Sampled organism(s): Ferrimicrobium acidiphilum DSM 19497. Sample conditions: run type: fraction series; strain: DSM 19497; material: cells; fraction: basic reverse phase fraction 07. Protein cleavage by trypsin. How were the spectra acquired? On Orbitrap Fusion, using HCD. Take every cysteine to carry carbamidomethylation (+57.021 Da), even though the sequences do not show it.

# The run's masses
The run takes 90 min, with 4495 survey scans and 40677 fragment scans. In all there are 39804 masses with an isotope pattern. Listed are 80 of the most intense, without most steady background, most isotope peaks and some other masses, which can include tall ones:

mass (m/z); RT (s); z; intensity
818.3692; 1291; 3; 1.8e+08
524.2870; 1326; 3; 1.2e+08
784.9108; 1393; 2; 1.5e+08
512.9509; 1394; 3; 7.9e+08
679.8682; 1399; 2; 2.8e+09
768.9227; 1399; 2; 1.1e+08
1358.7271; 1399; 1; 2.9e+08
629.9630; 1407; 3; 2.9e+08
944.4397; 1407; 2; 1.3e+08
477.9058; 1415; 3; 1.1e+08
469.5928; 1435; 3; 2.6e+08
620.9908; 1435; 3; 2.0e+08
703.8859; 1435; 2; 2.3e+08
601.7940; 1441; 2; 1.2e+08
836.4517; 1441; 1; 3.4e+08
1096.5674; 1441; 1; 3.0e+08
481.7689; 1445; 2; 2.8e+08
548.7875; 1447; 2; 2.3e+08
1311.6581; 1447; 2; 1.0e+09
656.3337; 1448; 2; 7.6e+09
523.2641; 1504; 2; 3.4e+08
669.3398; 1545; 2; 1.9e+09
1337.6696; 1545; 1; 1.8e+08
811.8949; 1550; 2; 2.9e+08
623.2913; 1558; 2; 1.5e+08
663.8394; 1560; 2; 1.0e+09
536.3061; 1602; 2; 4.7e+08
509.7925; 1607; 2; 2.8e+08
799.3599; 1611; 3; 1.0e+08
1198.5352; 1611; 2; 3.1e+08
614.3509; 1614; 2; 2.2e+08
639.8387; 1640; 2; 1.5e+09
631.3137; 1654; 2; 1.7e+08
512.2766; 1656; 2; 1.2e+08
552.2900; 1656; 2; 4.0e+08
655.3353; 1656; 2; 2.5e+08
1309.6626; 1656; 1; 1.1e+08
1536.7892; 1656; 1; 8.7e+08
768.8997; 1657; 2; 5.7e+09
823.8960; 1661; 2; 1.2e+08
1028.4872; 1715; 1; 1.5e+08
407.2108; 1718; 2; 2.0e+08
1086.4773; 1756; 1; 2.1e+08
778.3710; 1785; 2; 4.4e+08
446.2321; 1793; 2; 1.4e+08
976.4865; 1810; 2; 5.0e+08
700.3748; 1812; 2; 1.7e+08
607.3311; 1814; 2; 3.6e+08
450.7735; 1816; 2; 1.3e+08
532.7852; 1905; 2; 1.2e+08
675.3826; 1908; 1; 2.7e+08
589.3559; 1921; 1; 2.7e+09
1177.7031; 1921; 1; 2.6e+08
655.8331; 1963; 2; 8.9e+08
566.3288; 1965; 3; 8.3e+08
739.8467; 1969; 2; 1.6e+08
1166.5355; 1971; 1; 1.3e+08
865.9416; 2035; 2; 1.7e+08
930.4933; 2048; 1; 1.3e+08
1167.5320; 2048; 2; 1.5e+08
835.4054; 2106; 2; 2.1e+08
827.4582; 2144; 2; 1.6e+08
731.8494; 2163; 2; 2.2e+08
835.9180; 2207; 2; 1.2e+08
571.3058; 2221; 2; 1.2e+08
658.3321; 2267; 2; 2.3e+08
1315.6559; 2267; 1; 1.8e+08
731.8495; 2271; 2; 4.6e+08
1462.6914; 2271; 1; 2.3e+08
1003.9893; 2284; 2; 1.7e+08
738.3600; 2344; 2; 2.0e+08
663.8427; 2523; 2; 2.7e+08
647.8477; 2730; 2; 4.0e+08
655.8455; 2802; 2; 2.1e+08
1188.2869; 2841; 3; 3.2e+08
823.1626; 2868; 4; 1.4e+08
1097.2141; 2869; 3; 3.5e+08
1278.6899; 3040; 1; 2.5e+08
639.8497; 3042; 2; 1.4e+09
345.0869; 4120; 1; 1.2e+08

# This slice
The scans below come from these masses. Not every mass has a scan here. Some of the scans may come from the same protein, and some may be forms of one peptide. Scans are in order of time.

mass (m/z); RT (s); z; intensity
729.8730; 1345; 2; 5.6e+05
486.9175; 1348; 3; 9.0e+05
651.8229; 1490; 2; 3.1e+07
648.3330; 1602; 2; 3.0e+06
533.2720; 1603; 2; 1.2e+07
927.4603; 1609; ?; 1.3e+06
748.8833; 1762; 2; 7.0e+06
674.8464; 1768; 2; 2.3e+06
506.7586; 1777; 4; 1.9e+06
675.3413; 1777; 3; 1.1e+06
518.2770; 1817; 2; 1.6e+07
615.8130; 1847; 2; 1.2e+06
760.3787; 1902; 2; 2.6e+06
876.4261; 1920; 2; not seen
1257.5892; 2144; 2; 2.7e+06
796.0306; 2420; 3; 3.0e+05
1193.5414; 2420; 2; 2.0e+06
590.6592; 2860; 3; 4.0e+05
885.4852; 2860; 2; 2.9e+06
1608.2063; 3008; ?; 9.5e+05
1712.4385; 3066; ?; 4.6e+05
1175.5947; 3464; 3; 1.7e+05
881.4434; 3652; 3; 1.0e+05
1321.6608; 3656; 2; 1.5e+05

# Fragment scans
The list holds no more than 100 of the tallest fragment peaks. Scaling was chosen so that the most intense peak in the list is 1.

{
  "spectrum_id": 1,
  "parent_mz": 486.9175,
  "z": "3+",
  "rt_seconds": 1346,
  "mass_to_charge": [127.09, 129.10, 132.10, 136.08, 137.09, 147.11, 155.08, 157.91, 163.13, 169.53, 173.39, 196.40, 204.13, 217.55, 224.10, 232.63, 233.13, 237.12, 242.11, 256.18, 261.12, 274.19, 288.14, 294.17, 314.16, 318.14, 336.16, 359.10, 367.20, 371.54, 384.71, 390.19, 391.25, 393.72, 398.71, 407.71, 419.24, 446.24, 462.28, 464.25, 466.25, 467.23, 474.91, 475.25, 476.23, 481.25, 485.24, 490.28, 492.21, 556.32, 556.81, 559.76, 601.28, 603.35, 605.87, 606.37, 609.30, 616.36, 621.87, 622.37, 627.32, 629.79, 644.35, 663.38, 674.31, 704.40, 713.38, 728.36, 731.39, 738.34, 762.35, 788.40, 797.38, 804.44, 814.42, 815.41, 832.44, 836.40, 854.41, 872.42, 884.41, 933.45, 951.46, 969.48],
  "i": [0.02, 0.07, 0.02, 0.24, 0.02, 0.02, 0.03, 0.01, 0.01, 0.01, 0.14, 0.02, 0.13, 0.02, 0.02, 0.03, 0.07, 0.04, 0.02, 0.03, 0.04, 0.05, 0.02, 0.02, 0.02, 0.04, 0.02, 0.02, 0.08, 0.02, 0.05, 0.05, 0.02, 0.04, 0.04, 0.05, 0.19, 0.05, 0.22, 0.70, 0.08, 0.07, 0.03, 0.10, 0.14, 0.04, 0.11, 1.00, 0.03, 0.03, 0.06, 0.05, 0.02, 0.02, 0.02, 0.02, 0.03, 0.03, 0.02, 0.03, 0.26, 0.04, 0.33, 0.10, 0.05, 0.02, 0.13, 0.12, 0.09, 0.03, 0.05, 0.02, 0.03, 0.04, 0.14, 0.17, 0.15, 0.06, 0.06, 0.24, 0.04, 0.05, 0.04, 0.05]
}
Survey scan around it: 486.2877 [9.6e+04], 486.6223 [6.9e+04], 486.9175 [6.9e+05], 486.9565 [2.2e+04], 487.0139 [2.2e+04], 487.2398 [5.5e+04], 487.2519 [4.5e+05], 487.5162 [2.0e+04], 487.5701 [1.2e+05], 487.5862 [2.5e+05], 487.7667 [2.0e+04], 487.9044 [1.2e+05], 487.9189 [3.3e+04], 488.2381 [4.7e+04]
Fragment matches:
- 147.11: y1 +K
- 204.13: y2 +G
- 367.20: y3 +Y
- 464.25: y4 +P
- 232.63: y4++
- 627.32: y5 +Y
- 314.16: y5++
- 728.36: y6 +T
- 815.41: y7 +S
- 872.42: y8 +G
- 969.48: y9 +P
- 485.24: y9++
- 256.18: b2 +RV
- 419.24: b3 +Y
- 490.28: b4 +A
- 294.17: b5++ +P
- 644.35: b6 +G
- 731.39: b7 +S
- 832.44: b8 +T
- 129.10: y1-H2O
- 446.24: y4-H2O
- 797.38: y7-H2O
- 854.41: y8-H2O
- 951.46: y9-H2O
- 476.23: y9-H2O++
- 713.38: b7-H2O
- 814.42: b8-H2O
- 407.71: b8-H2O++
- 391.25: a3
- 462.28: a4
- 616.36: a6
- 804.44: a8
- 481.25: precursor-NH3+++
- 127.09: PG-CO internal
- 155.08: PG internal
- 224.10: PGS-H2O internal
- 233.13: YP-CO internal
- 242.11: PGS internal
- 261.12: YP internal
- 318.14: PYG internal
- 136.08: imm. Y
Call: RVYAPGSTYPYGK, almost certain
Source protein: Heme-binding protein A (hbpA, A0A0D8FTQ9)

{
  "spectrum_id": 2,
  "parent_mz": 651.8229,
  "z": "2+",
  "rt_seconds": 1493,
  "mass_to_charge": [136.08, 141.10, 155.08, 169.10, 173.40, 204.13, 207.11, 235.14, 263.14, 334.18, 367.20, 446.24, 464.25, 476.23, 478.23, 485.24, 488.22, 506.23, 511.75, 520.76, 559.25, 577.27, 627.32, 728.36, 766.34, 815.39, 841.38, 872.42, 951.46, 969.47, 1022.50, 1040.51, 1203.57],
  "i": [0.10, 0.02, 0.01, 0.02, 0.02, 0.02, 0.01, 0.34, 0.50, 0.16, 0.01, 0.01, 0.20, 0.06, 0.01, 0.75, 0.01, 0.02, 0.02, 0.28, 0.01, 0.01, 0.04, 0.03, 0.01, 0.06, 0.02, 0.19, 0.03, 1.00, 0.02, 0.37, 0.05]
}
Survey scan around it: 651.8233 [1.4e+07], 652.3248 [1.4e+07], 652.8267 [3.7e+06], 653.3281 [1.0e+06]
Compared with scan 1, the neutral mass is about 156.10 Da lighter. Shared peaks include that scan's y3, y4, y5, y6, y7, y8, y9 and y9++. Shifted by that mass: scan 1's b3 to 263.14 (b2 here), b4 to 334.18 (b3 here).
Fragment matches:
- 204.13: y2 +GK
- 367.20: y3 +Y
- 464.25: y4 +P
- 627.32: y5 +Y
- 728.36: y6 +T
- 815.39: y7 +S
- 872.42: y8 +G
- 969.47: y9 +P
- 485.24: y9++
- 1040.51: y10 +A
- 520.76: y10++
- 1203.57: y11 +Y
- 263.14: b2 +VY
- 334.18: b3 +A
- 446.24: y4-H2O
- 951.46: y9-H2O
- 476.23: y9-H2O++
- 1022.50: y10-H2O
- 511.75: y10-H2O++
- 235.14: a2
- 141.10: AP-CO internal
- 155.08: PG internal
- 169.10: AP internal
- 506.23: PGSTY internal
- 136.08: imm. Y
Call: VYAPGSTYPYGK, almost certain
Source protein: Heme-binding protein A (hbpA, A0A0D8FTQ9)

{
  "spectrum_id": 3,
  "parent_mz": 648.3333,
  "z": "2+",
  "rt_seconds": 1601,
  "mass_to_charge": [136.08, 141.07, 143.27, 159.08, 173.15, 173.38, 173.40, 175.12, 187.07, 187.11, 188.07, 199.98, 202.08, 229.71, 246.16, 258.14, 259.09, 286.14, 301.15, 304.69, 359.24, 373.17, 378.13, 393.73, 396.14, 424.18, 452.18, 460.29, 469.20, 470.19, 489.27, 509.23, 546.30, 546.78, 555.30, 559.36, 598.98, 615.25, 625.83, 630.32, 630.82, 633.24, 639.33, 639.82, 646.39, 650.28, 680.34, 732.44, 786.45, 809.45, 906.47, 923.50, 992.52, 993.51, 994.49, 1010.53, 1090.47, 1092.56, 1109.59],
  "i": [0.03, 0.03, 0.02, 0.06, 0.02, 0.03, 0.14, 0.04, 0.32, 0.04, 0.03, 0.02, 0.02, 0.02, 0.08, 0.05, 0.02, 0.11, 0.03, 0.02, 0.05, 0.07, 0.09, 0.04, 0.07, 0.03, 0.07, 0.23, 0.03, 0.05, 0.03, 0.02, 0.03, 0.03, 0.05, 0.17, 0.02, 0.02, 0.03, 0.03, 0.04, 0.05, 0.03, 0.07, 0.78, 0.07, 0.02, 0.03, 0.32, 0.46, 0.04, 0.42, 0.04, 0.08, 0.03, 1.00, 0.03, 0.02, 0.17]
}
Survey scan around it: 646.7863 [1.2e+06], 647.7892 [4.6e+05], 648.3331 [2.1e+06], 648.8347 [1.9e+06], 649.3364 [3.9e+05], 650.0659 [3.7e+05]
Fragment matches:
- 175.12: y1 +R
- 246.16: y2 +A
- 359.24: y3 +L
- 460.29: y4 +T
- 559.36: y5 +V
- 646.39: y6 +S
- 809.45: y7 +Y
- 923.50: y8 +N
- 1010.53: y9 +S
- 1109.59: y10 +V
- 555.30: y10++
- 187.07: b2 +GE
- 286.14: b3 +V
- 373.17: b4 +S
- 650.28: b6 +NY
- 906.47: y8-NH3
- 992.52: y9-H2O
- 993.51: y9-NH3
- 1092.56: y10-NH3
- 546.30: y10-H2O++
- 546.78: y10-NH3++
- 469.20: b5-H2O
- 470.19: b5-NH3
- 633.24: b6-NH3
- 159.08: a2
- 258.14: a3
- 639.33: precursor-H2O++
- 639.82: precursor-NH3++
- 187.11: VS internal
- 202.08: SN internal
- 301.15: VSN internal
- 452.18: SNYS internal
- 136.08: imm. Y
Call: GEVSNYSVTLAR, almost certain
Source protein: Heme-binding protein A (hbpA, A0A0D8FTQ9)

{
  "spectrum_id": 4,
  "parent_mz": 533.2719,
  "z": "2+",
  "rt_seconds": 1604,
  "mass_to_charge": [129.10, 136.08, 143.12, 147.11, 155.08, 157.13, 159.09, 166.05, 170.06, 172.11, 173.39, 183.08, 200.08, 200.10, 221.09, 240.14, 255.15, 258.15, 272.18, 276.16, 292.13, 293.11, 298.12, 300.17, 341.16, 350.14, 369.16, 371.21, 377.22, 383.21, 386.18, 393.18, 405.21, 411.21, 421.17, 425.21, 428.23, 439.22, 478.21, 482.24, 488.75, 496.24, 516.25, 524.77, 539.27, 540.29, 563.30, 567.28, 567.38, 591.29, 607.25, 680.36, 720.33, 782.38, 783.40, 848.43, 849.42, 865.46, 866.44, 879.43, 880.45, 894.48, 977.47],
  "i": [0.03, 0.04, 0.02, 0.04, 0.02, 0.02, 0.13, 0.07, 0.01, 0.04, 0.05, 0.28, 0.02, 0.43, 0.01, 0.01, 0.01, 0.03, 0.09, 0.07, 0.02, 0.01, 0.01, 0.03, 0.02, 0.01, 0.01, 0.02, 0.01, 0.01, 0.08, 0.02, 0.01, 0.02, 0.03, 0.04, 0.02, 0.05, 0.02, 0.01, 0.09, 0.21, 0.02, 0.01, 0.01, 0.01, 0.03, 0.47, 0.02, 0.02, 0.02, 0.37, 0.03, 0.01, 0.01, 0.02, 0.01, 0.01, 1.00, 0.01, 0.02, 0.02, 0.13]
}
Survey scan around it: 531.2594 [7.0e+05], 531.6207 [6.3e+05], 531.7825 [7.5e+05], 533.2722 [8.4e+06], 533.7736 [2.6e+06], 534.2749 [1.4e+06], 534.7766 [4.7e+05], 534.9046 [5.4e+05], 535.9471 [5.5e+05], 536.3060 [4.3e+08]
Fragment matches:
- 147.11: y1 +K
- 276.16: y2 +Q(+0.98)
- 439.22: y3 +Y
- 496.24: y4 +G
- 567.28: y5 +A
- 680.36: y6 +I
- 866.44: y7 +W
- 200.10: b2 +AQ
- 386.18: b3 +W
- 129.10: y1-H2O
- 258.15: y2-H2O
- 849.42: y7-NH3
- 425.21: y7-NH3++
- 977.47: y8-NH3
- 183.08: b2-NH3
- 369.16: b3-NH3
- 482.24: b4-NH3
- 172.11: a2
- 221.09: GY internal
- 272.18: WI-CO internal
- 292.13: AGY internal
- 293.11: YQ(+0.98) internal
- 300.17: WI internal
- 350.14: GYQ(+0.98) internal
- 371.21: WIA internal
- 405.21: IAGY internal
- 421.17: AGYQ(+0.98) internal
- 428.23: QWI internal
- 136.08: imm. Y
- 159.09: imm. W
Call: AQWIAGYQ(+0.98)K, almost certain
Source protein: Heme-binding protein A (hbpA, A0A0D8FTQ9)

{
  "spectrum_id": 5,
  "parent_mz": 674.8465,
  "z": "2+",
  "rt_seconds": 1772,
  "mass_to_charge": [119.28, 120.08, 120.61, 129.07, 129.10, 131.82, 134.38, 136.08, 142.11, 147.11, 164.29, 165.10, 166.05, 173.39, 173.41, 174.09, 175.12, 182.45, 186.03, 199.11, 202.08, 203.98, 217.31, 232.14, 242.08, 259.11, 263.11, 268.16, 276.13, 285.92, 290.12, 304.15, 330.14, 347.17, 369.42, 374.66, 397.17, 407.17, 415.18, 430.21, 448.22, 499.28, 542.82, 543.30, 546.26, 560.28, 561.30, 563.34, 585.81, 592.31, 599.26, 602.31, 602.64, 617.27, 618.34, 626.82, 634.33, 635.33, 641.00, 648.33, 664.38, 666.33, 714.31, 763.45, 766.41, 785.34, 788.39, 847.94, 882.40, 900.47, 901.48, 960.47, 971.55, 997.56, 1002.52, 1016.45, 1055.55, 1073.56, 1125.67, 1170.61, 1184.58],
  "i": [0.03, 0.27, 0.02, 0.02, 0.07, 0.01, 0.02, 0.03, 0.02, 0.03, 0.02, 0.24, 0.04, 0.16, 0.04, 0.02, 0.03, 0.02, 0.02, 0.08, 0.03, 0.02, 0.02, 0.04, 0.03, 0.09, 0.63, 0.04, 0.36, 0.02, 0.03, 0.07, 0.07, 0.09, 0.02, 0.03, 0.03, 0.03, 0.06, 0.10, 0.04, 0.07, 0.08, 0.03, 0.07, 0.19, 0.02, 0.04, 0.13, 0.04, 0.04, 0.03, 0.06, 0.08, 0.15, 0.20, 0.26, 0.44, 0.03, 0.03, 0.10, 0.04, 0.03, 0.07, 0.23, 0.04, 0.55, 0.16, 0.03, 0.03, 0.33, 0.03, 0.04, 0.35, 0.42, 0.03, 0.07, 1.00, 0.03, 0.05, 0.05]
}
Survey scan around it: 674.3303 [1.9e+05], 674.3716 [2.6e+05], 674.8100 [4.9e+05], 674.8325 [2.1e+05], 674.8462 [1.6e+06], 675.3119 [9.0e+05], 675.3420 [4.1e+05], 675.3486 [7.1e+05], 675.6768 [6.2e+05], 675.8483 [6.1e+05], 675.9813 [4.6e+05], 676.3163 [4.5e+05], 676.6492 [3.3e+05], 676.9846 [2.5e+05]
Fragment matches:
- 175.12: y1 +R
- 232.14: y2 +G
- 560.28: y5 +QAE
- 788.39: y7 +ID
- 901.48: y8 +I
- 1002.52: y9 +T
- 1073.56: y10 +A
- 276.13: b2 +FQ
- 347.17: b3 +A
- 448.22: b4 +T
- 561.30: b5 +I
- 1055.55: y10-H2O
- 1184.58: y11-NH3
- 592.31: y11-H2O++
- 259.11: b2-NH3
- 330.14: b3-NH3
- 430.21: b4-H2O
- 543.30: b5-H2O
- 666.33: precursor-NH3++
- 120.08: imm. F
Call: FQATIIDQAEGR, almost certain
Source protein: Heme-binding protein A (hbpA, A0A0D8FTQ9)

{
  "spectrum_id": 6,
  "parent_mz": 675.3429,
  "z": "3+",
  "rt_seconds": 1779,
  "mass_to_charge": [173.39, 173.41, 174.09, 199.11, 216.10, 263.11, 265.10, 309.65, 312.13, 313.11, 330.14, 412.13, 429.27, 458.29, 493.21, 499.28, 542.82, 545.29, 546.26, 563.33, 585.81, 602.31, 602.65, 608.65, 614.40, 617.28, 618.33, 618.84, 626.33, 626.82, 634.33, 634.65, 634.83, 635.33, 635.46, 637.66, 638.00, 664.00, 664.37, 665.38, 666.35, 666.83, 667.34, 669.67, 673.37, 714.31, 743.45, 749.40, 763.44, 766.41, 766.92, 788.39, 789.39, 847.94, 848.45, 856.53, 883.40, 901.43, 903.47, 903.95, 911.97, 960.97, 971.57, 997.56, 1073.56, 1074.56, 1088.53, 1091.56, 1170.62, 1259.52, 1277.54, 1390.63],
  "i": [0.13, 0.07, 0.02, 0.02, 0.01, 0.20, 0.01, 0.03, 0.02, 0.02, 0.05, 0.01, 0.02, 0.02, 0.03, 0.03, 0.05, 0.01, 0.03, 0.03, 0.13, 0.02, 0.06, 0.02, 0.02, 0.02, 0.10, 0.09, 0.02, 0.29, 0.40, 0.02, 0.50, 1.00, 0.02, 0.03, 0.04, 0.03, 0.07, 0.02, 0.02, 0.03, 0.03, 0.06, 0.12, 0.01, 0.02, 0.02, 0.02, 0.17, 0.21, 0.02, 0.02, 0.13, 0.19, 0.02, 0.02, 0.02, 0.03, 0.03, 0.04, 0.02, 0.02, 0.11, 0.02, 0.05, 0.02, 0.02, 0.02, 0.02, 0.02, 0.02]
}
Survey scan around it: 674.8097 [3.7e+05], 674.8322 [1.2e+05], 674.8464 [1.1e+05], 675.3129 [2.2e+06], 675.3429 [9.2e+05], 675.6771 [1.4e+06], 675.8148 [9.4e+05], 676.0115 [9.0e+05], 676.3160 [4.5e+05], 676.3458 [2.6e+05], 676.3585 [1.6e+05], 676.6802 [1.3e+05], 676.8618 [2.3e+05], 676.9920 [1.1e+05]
Fragment matches:
- 763.44: y7
- 997.56: y9 +PH
- 499.28: y9++
- 563.33: y10++ +K
- 673.37: y12++ +GY
- 766.41: y13++ +W
- 847.94: y14++ +Y
- 911.97: y15++ +Q
- 330.14: b3 +NSQ
- 493.21: b4 +Y
- 903.47: y15-NH3++
- 312.13: b3-H2O
- 313.11: b3-NH3
- 174.09: a2
- 669.67: precursor-NH3+++
- 766.92: y13++ isotope
- 848.45: y14++ isotope
Call: NSQYWGYKPHVSGVVFR, almost certain
Source protein: Heme-binding protein A (hbpA, A0A0D8FTQ9)

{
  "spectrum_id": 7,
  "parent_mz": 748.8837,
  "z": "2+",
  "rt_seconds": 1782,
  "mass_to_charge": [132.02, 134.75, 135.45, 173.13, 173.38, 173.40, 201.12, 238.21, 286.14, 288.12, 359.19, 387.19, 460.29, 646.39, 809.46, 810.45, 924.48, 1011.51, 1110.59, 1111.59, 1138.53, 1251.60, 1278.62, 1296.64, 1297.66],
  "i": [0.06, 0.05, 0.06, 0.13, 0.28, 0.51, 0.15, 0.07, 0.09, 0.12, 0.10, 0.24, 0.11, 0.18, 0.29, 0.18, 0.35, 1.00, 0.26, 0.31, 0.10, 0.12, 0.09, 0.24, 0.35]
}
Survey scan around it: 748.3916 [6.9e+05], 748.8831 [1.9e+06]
Compared with scan 3, the neutral mass is about 201.10 Da heavier. The peaks in common include scan 3's y4, y6 and y7.
Fragment matches:
- 460.29: y4
- 646.39: y6 +SV
- 809.46: y7 +Y
- 924.48: y8 +N(+0.98)
- 1011.51: y9 +S
- 1110.59: y10 +V
- 1296.64: y12 +GE
- 201.12: b2 +VT
- 387.19: b4 +GE
- 1138.53: b11
- 1251.60: b12 +L
- 1278.62: y12-H2O
- 173.13: a2
- 359.19: a4
- 286.14: GEV internal
- 288.12: TGE internal
- 1111.59: y10 isotope
Call: VTGEVSN(+0.98)YSVTLAR, almost certain
Source protein: Heme-binding protein A (hbpA, A0A0D8FTQ9)

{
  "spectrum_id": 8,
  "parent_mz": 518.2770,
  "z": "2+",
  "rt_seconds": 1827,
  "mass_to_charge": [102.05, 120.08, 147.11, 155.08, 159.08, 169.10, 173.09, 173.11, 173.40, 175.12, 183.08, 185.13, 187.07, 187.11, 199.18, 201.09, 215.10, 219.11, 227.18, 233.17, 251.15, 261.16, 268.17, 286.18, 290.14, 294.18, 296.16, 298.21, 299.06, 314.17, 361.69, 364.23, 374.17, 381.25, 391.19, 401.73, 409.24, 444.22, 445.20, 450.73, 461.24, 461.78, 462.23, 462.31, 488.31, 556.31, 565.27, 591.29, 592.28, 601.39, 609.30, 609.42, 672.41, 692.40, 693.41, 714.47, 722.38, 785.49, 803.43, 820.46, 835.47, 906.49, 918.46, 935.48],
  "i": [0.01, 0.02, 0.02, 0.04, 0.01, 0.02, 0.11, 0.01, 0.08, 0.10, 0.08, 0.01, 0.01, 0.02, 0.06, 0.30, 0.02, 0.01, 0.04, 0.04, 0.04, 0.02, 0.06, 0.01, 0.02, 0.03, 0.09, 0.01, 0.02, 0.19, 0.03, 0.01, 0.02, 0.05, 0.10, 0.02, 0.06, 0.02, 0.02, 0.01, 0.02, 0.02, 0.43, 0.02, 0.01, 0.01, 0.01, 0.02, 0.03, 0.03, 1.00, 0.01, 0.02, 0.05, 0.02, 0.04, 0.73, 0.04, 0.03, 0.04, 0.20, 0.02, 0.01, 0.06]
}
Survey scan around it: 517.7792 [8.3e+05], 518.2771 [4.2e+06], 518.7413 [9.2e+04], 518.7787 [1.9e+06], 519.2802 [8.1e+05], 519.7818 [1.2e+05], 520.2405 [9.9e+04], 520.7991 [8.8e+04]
Fragment matches:
- 175.12: y1 +R
- 290.14: y2 +D
- 391.19: y3 +T
- 462.23: y4 +A
- 609.30: y5 +F
- 722.38: y6 +L
- 361.69: y6++
- 835.47: y7 +I
- 201.09: b2 +Q(+0.98)A
- 314.17: b3 +I
- 374.17: y3-NH3
- 444.22: y4-H2O
- 445.20: y4-NH3
- 591.29: y5-H2O
- 592.28: y5-NH3
- 183.08: b2-H2O
- 296.16: b3-H2O
- 409.24: b4-H2O
- 556.31: b5-H2O
- 102.05: a1
- 173.09: a2
- 286.18: a3
- 185.13: AI internal
- 199.18: IL-CO internal
- 219.11: FA internal
- 227.18: IL internal
- 233.17: LF-CO internal
- 261.16: LF internal
- 298.21: AIL internal
- 120.08: imm. F
Call: Q(+0.98)AILFATDR, almost certain
Source protein: Heme-binding protein A (hbpA, A0A0D8FTQ9)

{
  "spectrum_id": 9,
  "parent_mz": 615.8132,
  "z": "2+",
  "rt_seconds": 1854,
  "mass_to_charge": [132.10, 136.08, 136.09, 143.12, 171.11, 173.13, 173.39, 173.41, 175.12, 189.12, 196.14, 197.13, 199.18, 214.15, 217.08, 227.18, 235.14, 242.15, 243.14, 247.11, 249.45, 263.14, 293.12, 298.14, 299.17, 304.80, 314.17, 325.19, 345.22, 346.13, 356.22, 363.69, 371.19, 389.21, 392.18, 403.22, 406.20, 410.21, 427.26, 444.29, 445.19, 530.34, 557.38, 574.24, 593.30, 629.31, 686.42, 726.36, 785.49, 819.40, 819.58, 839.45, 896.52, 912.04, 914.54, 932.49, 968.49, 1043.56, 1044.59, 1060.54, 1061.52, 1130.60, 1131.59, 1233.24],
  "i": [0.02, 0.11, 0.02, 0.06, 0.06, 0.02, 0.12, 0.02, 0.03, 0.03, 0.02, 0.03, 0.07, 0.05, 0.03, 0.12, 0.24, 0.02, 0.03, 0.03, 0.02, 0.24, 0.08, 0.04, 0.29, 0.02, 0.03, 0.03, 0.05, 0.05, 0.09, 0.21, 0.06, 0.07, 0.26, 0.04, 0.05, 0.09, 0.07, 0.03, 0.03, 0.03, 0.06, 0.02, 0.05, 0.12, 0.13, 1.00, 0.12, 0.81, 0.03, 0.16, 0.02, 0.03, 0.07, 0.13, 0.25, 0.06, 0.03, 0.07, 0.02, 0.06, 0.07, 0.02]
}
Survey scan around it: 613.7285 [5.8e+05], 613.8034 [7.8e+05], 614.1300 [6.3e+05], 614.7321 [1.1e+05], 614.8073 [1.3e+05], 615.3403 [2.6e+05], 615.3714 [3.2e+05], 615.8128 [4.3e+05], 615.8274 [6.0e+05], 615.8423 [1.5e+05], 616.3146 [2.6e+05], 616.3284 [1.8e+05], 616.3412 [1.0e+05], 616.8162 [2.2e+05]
Fragment matches:
- 175.12: y1 +R
- 403.22: y3 +MP
- 629.31: y5 +PE
- 726.36: y6 +P
- 363.69: y6++
- 839.45: y7 +L
- 968.49: y8 +E
- 263.14: b2 +VY
- 392.18: b3 +E
- 235.14: a2
- 243.14: EL internal
- 293.12: YE internal
- 406.20: YEL internal
- 136.08: imm. Y
Call: VYELPPEMPR, almost certain
Source protein: Ubiquinone biosynthesis O-methyltransferase (ubiG2, A0A0D8FUY8)
Further peaks fit a co-eluting peptide: VSEEVEIVGLR [z=2] - y3 345.22, y4 444.29, b4 445.19, y5 557.38, y6 686.42, y7 785.49, y8 914.54, y10 1130.60

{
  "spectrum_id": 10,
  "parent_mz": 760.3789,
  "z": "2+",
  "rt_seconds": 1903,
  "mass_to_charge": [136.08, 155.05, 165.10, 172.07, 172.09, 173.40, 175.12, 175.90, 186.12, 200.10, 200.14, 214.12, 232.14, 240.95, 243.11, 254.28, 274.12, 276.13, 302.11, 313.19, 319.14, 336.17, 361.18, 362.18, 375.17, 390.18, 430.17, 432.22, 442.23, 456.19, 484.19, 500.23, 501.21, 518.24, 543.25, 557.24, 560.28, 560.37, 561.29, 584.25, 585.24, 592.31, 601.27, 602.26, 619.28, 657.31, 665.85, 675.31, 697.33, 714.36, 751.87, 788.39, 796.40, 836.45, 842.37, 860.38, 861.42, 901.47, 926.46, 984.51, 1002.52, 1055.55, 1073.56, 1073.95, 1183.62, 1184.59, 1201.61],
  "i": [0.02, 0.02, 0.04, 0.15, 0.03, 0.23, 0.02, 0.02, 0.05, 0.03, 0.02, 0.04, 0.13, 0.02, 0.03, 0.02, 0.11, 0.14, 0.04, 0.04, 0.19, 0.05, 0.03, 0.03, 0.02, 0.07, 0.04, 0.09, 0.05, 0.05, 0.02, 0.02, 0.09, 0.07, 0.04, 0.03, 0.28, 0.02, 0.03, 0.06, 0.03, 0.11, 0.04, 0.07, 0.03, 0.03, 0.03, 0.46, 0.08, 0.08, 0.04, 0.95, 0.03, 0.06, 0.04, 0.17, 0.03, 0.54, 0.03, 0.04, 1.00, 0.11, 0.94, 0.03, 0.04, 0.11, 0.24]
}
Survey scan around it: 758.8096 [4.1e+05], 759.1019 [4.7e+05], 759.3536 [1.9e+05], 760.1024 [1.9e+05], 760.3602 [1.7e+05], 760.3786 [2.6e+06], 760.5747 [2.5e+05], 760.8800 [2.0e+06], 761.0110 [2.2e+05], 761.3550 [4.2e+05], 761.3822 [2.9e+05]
Compared with scan 5, this peptide measures about 171.06 Da heavier. Shared peaks include scan 5's y1, y2, y5, y7, y8, y9 and y10. Moved by the same mass: scan 5's b3 to 518.24 (b5 here), b4 to 619.28 (b6 here).
Fragment matches:
- 175.12: y1 +R
- 232.14: y2 +G
- 361.18: y3 +E
- 432.22: y4 +A
- 560.28: y5 +Q
- 675.31: y6 +D
- 788.39: y7 +I
- 901.47: y8 +I
- 1002.52: y9 +T
- 1073.56: y10 +A
- 1201.61: y11 +Q
- 172.07: b2 +GN
- 319.14: b3 +F
- 518.24: b5 +QA
- 619.28: b6 +T
- 543.25: y5-NH3
- 442.23: y8-H2O++
- 984.51: y9-H2O
- 1055.55: y10-H2O
- 1184.59: y11-NH3
- 592.31: y11-H2O++
- 665.85: y12-H2O++
- 155.05: b2-NH3
- 302.11: b3-NH3
- 430.17: b4-NH3
- 501.21: b5-NH3
- 601.27: b6-H2O
- 602.26: b6-NH3
- 714.36: b7-H2O
- 751.87: precursor-NH3++
- 200.10: QA internal
- 276.13: FQ internal
- 390.18: NFQ internal
Call: GNFQATIIDQAEGR, almost certain
Source protein: Heme-binding protein A (hbpA, A0A0D8FTQ9)

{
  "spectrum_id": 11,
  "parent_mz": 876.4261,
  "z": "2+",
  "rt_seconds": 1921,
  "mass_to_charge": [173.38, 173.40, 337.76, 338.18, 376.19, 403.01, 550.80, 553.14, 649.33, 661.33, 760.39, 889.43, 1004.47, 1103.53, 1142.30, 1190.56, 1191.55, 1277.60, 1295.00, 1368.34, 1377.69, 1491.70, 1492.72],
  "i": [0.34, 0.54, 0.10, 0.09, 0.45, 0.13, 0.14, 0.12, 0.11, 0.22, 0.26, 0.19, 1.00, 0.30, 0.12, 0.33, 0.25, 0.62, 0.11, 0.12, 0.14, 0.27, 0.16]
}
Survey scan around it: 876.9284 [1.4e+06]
Fragment matches:
- 661.33: y6
- 760.39: y7 +V
- 889.43: y8 +Q(+0.98)
- 1004.47: y9 +N(+0.98)
- 1103.53: y10 +V
- 1190.56: y11 +S
- 1277.60: y12 +S
- 1491.70: y14 +DV
- 376.19: b3 +IFD
- 649.33: b6 +VSS
Call: IFDVSSVN(+0.98)Q(+0.98)VGSDQVR, almost certain
Source protein: Heme-binding protein A (hbpA, A0A0D8FTQ9)

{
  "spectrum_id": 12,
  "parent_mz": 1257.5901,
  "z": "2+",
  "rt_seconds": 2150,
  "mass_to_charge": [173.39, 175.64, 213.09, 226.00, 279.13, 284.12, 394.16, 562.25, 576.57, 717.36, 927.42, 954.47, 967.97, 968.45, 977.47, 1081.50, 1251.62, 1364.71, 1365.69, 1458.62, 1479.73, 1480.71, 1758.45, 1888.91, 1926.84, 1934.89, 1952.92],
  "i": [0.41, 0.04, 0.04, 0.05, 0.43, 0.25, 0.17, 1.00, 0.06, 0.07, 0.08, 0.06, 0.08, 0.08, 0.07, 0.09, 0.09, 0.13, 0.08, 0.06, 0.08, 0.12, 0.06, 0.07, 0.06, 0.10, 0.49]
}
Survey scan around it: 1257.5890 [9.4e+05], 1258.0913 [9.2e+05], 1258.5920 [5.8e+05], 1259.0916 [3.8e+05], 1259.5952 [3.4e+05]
Fragment matches:
- 279.13: y2 +PY
- 394.16: y3 +D
- 562.25: y5 +PA
- 717.36: b7
- 1081.50: b11
- 1251.62: b13 +GL
- 1364.71: b14 +I
- 1479.73: b15 +D
- 927.42: b19++
- 1952.92: b20 +V
- 1934.89: b20-H2O
- 967.97: b20-H2O++
- 968.45: b20-NH3++
- 213.09: DP internal
- 284.12: PAD internal
Call: KAIM(+15.99)DAASGGYGLIDGTDTVPADPY, highly likely
Source protein: Heme-binding protein A (hbpA, A0A0D8FTQ9)

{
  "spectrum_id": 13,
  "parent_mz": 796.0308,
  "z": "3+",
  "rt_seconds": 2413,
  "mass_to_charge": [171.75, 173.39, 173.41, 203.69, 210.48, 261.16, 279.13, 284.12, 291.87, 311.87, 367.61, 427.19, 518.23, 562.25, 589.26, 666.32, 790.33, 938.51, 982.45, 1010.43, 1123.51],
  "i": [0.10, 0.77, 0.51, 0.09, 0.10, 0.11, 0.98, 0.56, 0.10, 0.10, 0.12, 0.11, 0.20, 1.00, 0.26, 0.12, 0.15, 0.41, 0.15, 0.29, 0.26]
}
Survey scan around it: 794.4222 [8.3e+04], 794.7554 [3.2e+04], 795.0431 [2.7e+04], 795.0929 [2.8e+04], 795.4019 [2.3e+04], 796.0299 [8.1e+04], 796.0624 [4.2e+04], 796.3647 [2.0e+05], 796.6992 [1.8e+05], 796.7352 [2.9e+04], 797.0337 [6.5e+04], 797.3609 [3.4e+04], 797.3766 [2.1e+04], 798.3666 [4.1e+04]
Compared with scan 12, the neutral mass is about 128.10 Da lighter. The peaks in common include that scan's y2 and y5. Shifted by that mass: scan 12's b7 to 589.26 (b6 here), b13 to 1123.51 (b12 here).
Fragment matches:
- 279.13: y2 +PY
- 562.25: y5 +PAD
- 518.23: b5
- 589.26: b6 +A
- 790.33: b9 +SGG
- 1010.43: b11 +YG
- 1123.51: b12 +L
- 284.12: PAD internal
Call: AIM(+15.99)DAASGGYGLIDGTDTVPADPY, highly likely
Source protein: Heme-binding protein A (hbpA, A0A0D8FTQ9)

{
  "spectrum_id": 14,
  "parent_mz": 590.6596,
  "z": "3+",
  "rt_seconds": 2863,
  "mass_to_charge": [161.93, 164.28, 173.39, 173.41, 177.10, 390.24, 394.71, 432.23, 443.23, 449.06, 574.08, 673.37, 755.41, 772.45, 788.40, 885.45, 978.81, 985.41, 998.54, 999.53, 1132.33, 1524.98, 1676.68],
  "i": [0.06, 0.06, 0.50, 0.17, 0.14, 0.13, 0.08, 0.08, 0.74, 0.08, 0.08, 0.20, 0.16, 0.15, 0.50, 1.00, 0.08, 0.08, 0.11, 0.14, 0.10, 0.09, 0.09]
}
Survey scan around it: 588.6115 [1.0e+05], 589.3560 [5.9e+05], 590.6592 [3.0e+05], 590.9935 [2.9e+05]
Fragment matches:
- 788.40: y6
- 885.45: y7 +P
- 443.23: y7++
- 998.54: y8 +L
- 432.23: b4
- 673.37: b6 +QL
- 772.45: b7 +V
- 755.41: b7-NH3
- 177.10: a2
- 999.53: y8 isotope
Call: GFNLQLVLPPYFYAK, highly likely
Source protein: Heme-binding protein A (hbpA, A0A0D8FTQ9)

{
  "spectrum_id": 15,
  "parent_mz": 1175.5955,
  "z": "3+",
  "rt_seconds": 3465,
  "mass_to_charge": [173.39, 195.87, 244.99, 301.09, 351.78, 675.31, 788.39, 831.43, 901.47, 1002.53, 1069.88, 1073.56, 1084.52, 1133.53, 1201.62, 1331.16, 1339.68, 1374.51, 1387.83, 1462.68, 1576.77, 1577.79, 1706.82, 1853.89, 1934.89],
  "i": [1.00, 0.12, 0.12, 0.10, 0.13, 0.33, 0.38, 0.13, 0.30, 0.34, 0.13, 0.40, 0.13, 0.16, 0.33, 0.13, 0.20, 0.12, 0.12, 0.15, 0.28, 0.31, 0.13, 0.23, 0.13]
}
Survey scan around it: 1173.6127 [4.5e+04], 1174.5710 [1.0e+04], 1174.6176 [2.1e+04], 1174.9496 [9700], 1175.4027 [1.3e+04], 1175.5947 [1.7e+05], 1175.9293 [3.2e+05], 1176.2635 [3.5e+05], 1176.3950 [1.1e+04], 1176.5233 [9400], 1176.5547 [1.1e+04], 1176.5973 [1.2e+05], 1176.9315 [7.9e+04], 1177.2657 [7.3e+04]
Relative to scan 10, this peptide measures about 2005.02 Da heavier. The peaks in common include scan 10's y6, y7, y8, y9, y10 and y11.
Fragment matches:
- 675.31: y6
- 788.39: y7 +I
- 901.47: y8 +I
- 1002.53: y9 +T
- 1073.56: y10 +A
- 1201.62: y11 +Q
- 1576.77: y15
- 831.43: b8-H2O
- 1577.79: y15 isotope
Call: VSVSTIDFPLWISQVFEGGNFQATIIDQAEGR, about even
Source protein: Heme-binding protein A (hbpA, A0A0D8FTQ9), if the peptide is right

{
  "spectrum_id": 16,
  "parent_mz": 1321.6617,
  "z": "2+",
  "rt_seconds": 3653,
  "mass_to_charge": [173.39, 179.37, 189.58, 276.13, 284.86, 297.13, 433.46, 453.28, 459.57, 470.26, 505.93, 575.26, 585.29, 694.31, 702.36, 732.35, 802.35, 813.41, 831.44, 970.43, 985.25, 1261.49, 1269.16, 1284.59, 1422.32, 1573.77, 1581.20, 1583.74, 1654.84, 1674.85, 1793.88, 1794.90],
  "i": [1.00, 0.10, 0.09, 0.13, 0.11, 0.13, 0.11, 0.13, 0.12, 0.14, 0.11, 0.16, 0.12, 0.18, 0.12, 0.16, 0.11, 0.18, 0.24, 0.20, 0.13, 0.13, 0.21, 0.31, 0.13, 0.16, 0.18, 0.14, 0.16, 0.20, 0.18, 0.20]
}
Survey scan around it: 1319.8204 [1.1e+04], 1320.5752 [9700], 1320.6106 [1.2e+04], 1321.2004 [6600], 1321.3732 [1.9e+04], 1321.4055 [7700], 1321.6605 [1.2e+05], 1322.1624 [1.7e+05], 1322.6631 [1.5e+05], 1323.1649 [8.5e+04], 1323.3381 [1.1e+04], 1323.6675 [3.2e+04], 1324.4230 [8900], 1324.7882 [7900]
Fragment matches:
- 694.31: y7
- 970.43: y9 +FE
- 1284.59: y12 +SQV
- 1583.74: y14 +WI
- 1793.88: y16 +PL
- 702.36: b7
- 831.44: b8-H2O
Call: VSVSTIDFPLWISQVFEGGNFQAT, highly likely
Source protein: Heme-binding protein A (hbpA, A0A0D8FTQ9)

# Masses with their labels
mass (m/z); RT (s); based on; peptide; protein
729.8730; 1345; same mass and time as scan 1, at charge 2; RVYAPGSTYPYGK; hbpA
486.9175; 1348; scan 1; RVYAPGSTYPYGK; hbpA
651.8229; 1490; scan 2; VYAPGSTYPYGK; hbpA
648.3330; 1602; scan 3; GEVSNYSVTLAR; hbpA
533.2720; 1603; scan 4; AQWIAGYQ(+0.98)K; hbpA
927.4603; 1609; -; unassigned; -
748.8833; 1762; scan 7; VTGEVSN(+0.98)YSVTLAR; hbpA
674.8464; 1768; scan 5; FQATIIDQAEGR; hbpA
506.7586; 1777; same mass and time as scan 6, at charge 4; NSQYWGYKPHVSGVVFR; hbpA
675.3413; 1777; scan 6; NSQYWGYKPHVSGVVFR; hbpA
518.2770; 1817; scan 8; Q(+0.98)AILFATDR; hbpA
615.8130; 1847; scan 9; VYELPPEMPR; ubiG2
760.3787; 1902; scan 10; GNFQATIIDQAEGR; hbpA
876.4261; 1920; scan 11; IFDVSSVN(+0.98)Q(+0.98)VGSDQVR; hbpA
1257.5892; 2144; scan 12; KAIM(+15.99)DAASGGYGLIDGTDTVPADPY; hbpA
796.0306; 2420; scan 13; AIM(+15.99)DAASGGYGLIDGTDTVPADPY; hbpA
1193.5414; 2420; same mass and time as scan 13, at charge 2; AIM(+15.99)DAASGGYGLIDGTDTVPADPY; hbpA
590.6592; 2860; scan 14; GFNLQLVLPPYFYAK; hbpA
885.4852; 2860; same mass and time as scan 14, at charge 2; GFNLQLVLPPYFYAK; hbpA
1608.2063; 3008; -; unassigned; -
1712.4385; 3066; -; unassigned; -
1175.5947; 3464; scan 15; VSVSTIDFPLWISQVFEGGNFQATIIDQAEGR (uncertain); hbpA, if the peptide is right
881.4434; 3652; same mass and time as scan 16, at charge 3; VSVSTIDFPLWISQVFEGGNFQAT; hbpA
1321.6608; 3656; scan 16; VSVSTIDFPLWISQVFEGGNFQAT; hbpA

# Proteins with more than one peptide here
- Scans 1, 2, 3, 4, 5, 6, 7, 8, 10, 11, 12, 13, 14 and 16: 14 peptides of Heme-binding protein A (hbpA, A0A0D8FTQ9). These scans cover residues 132-160, 203-233, 300-333, 360-374, 391-422 and 456-464 of its 525 residues. Scan 15 may belong here too.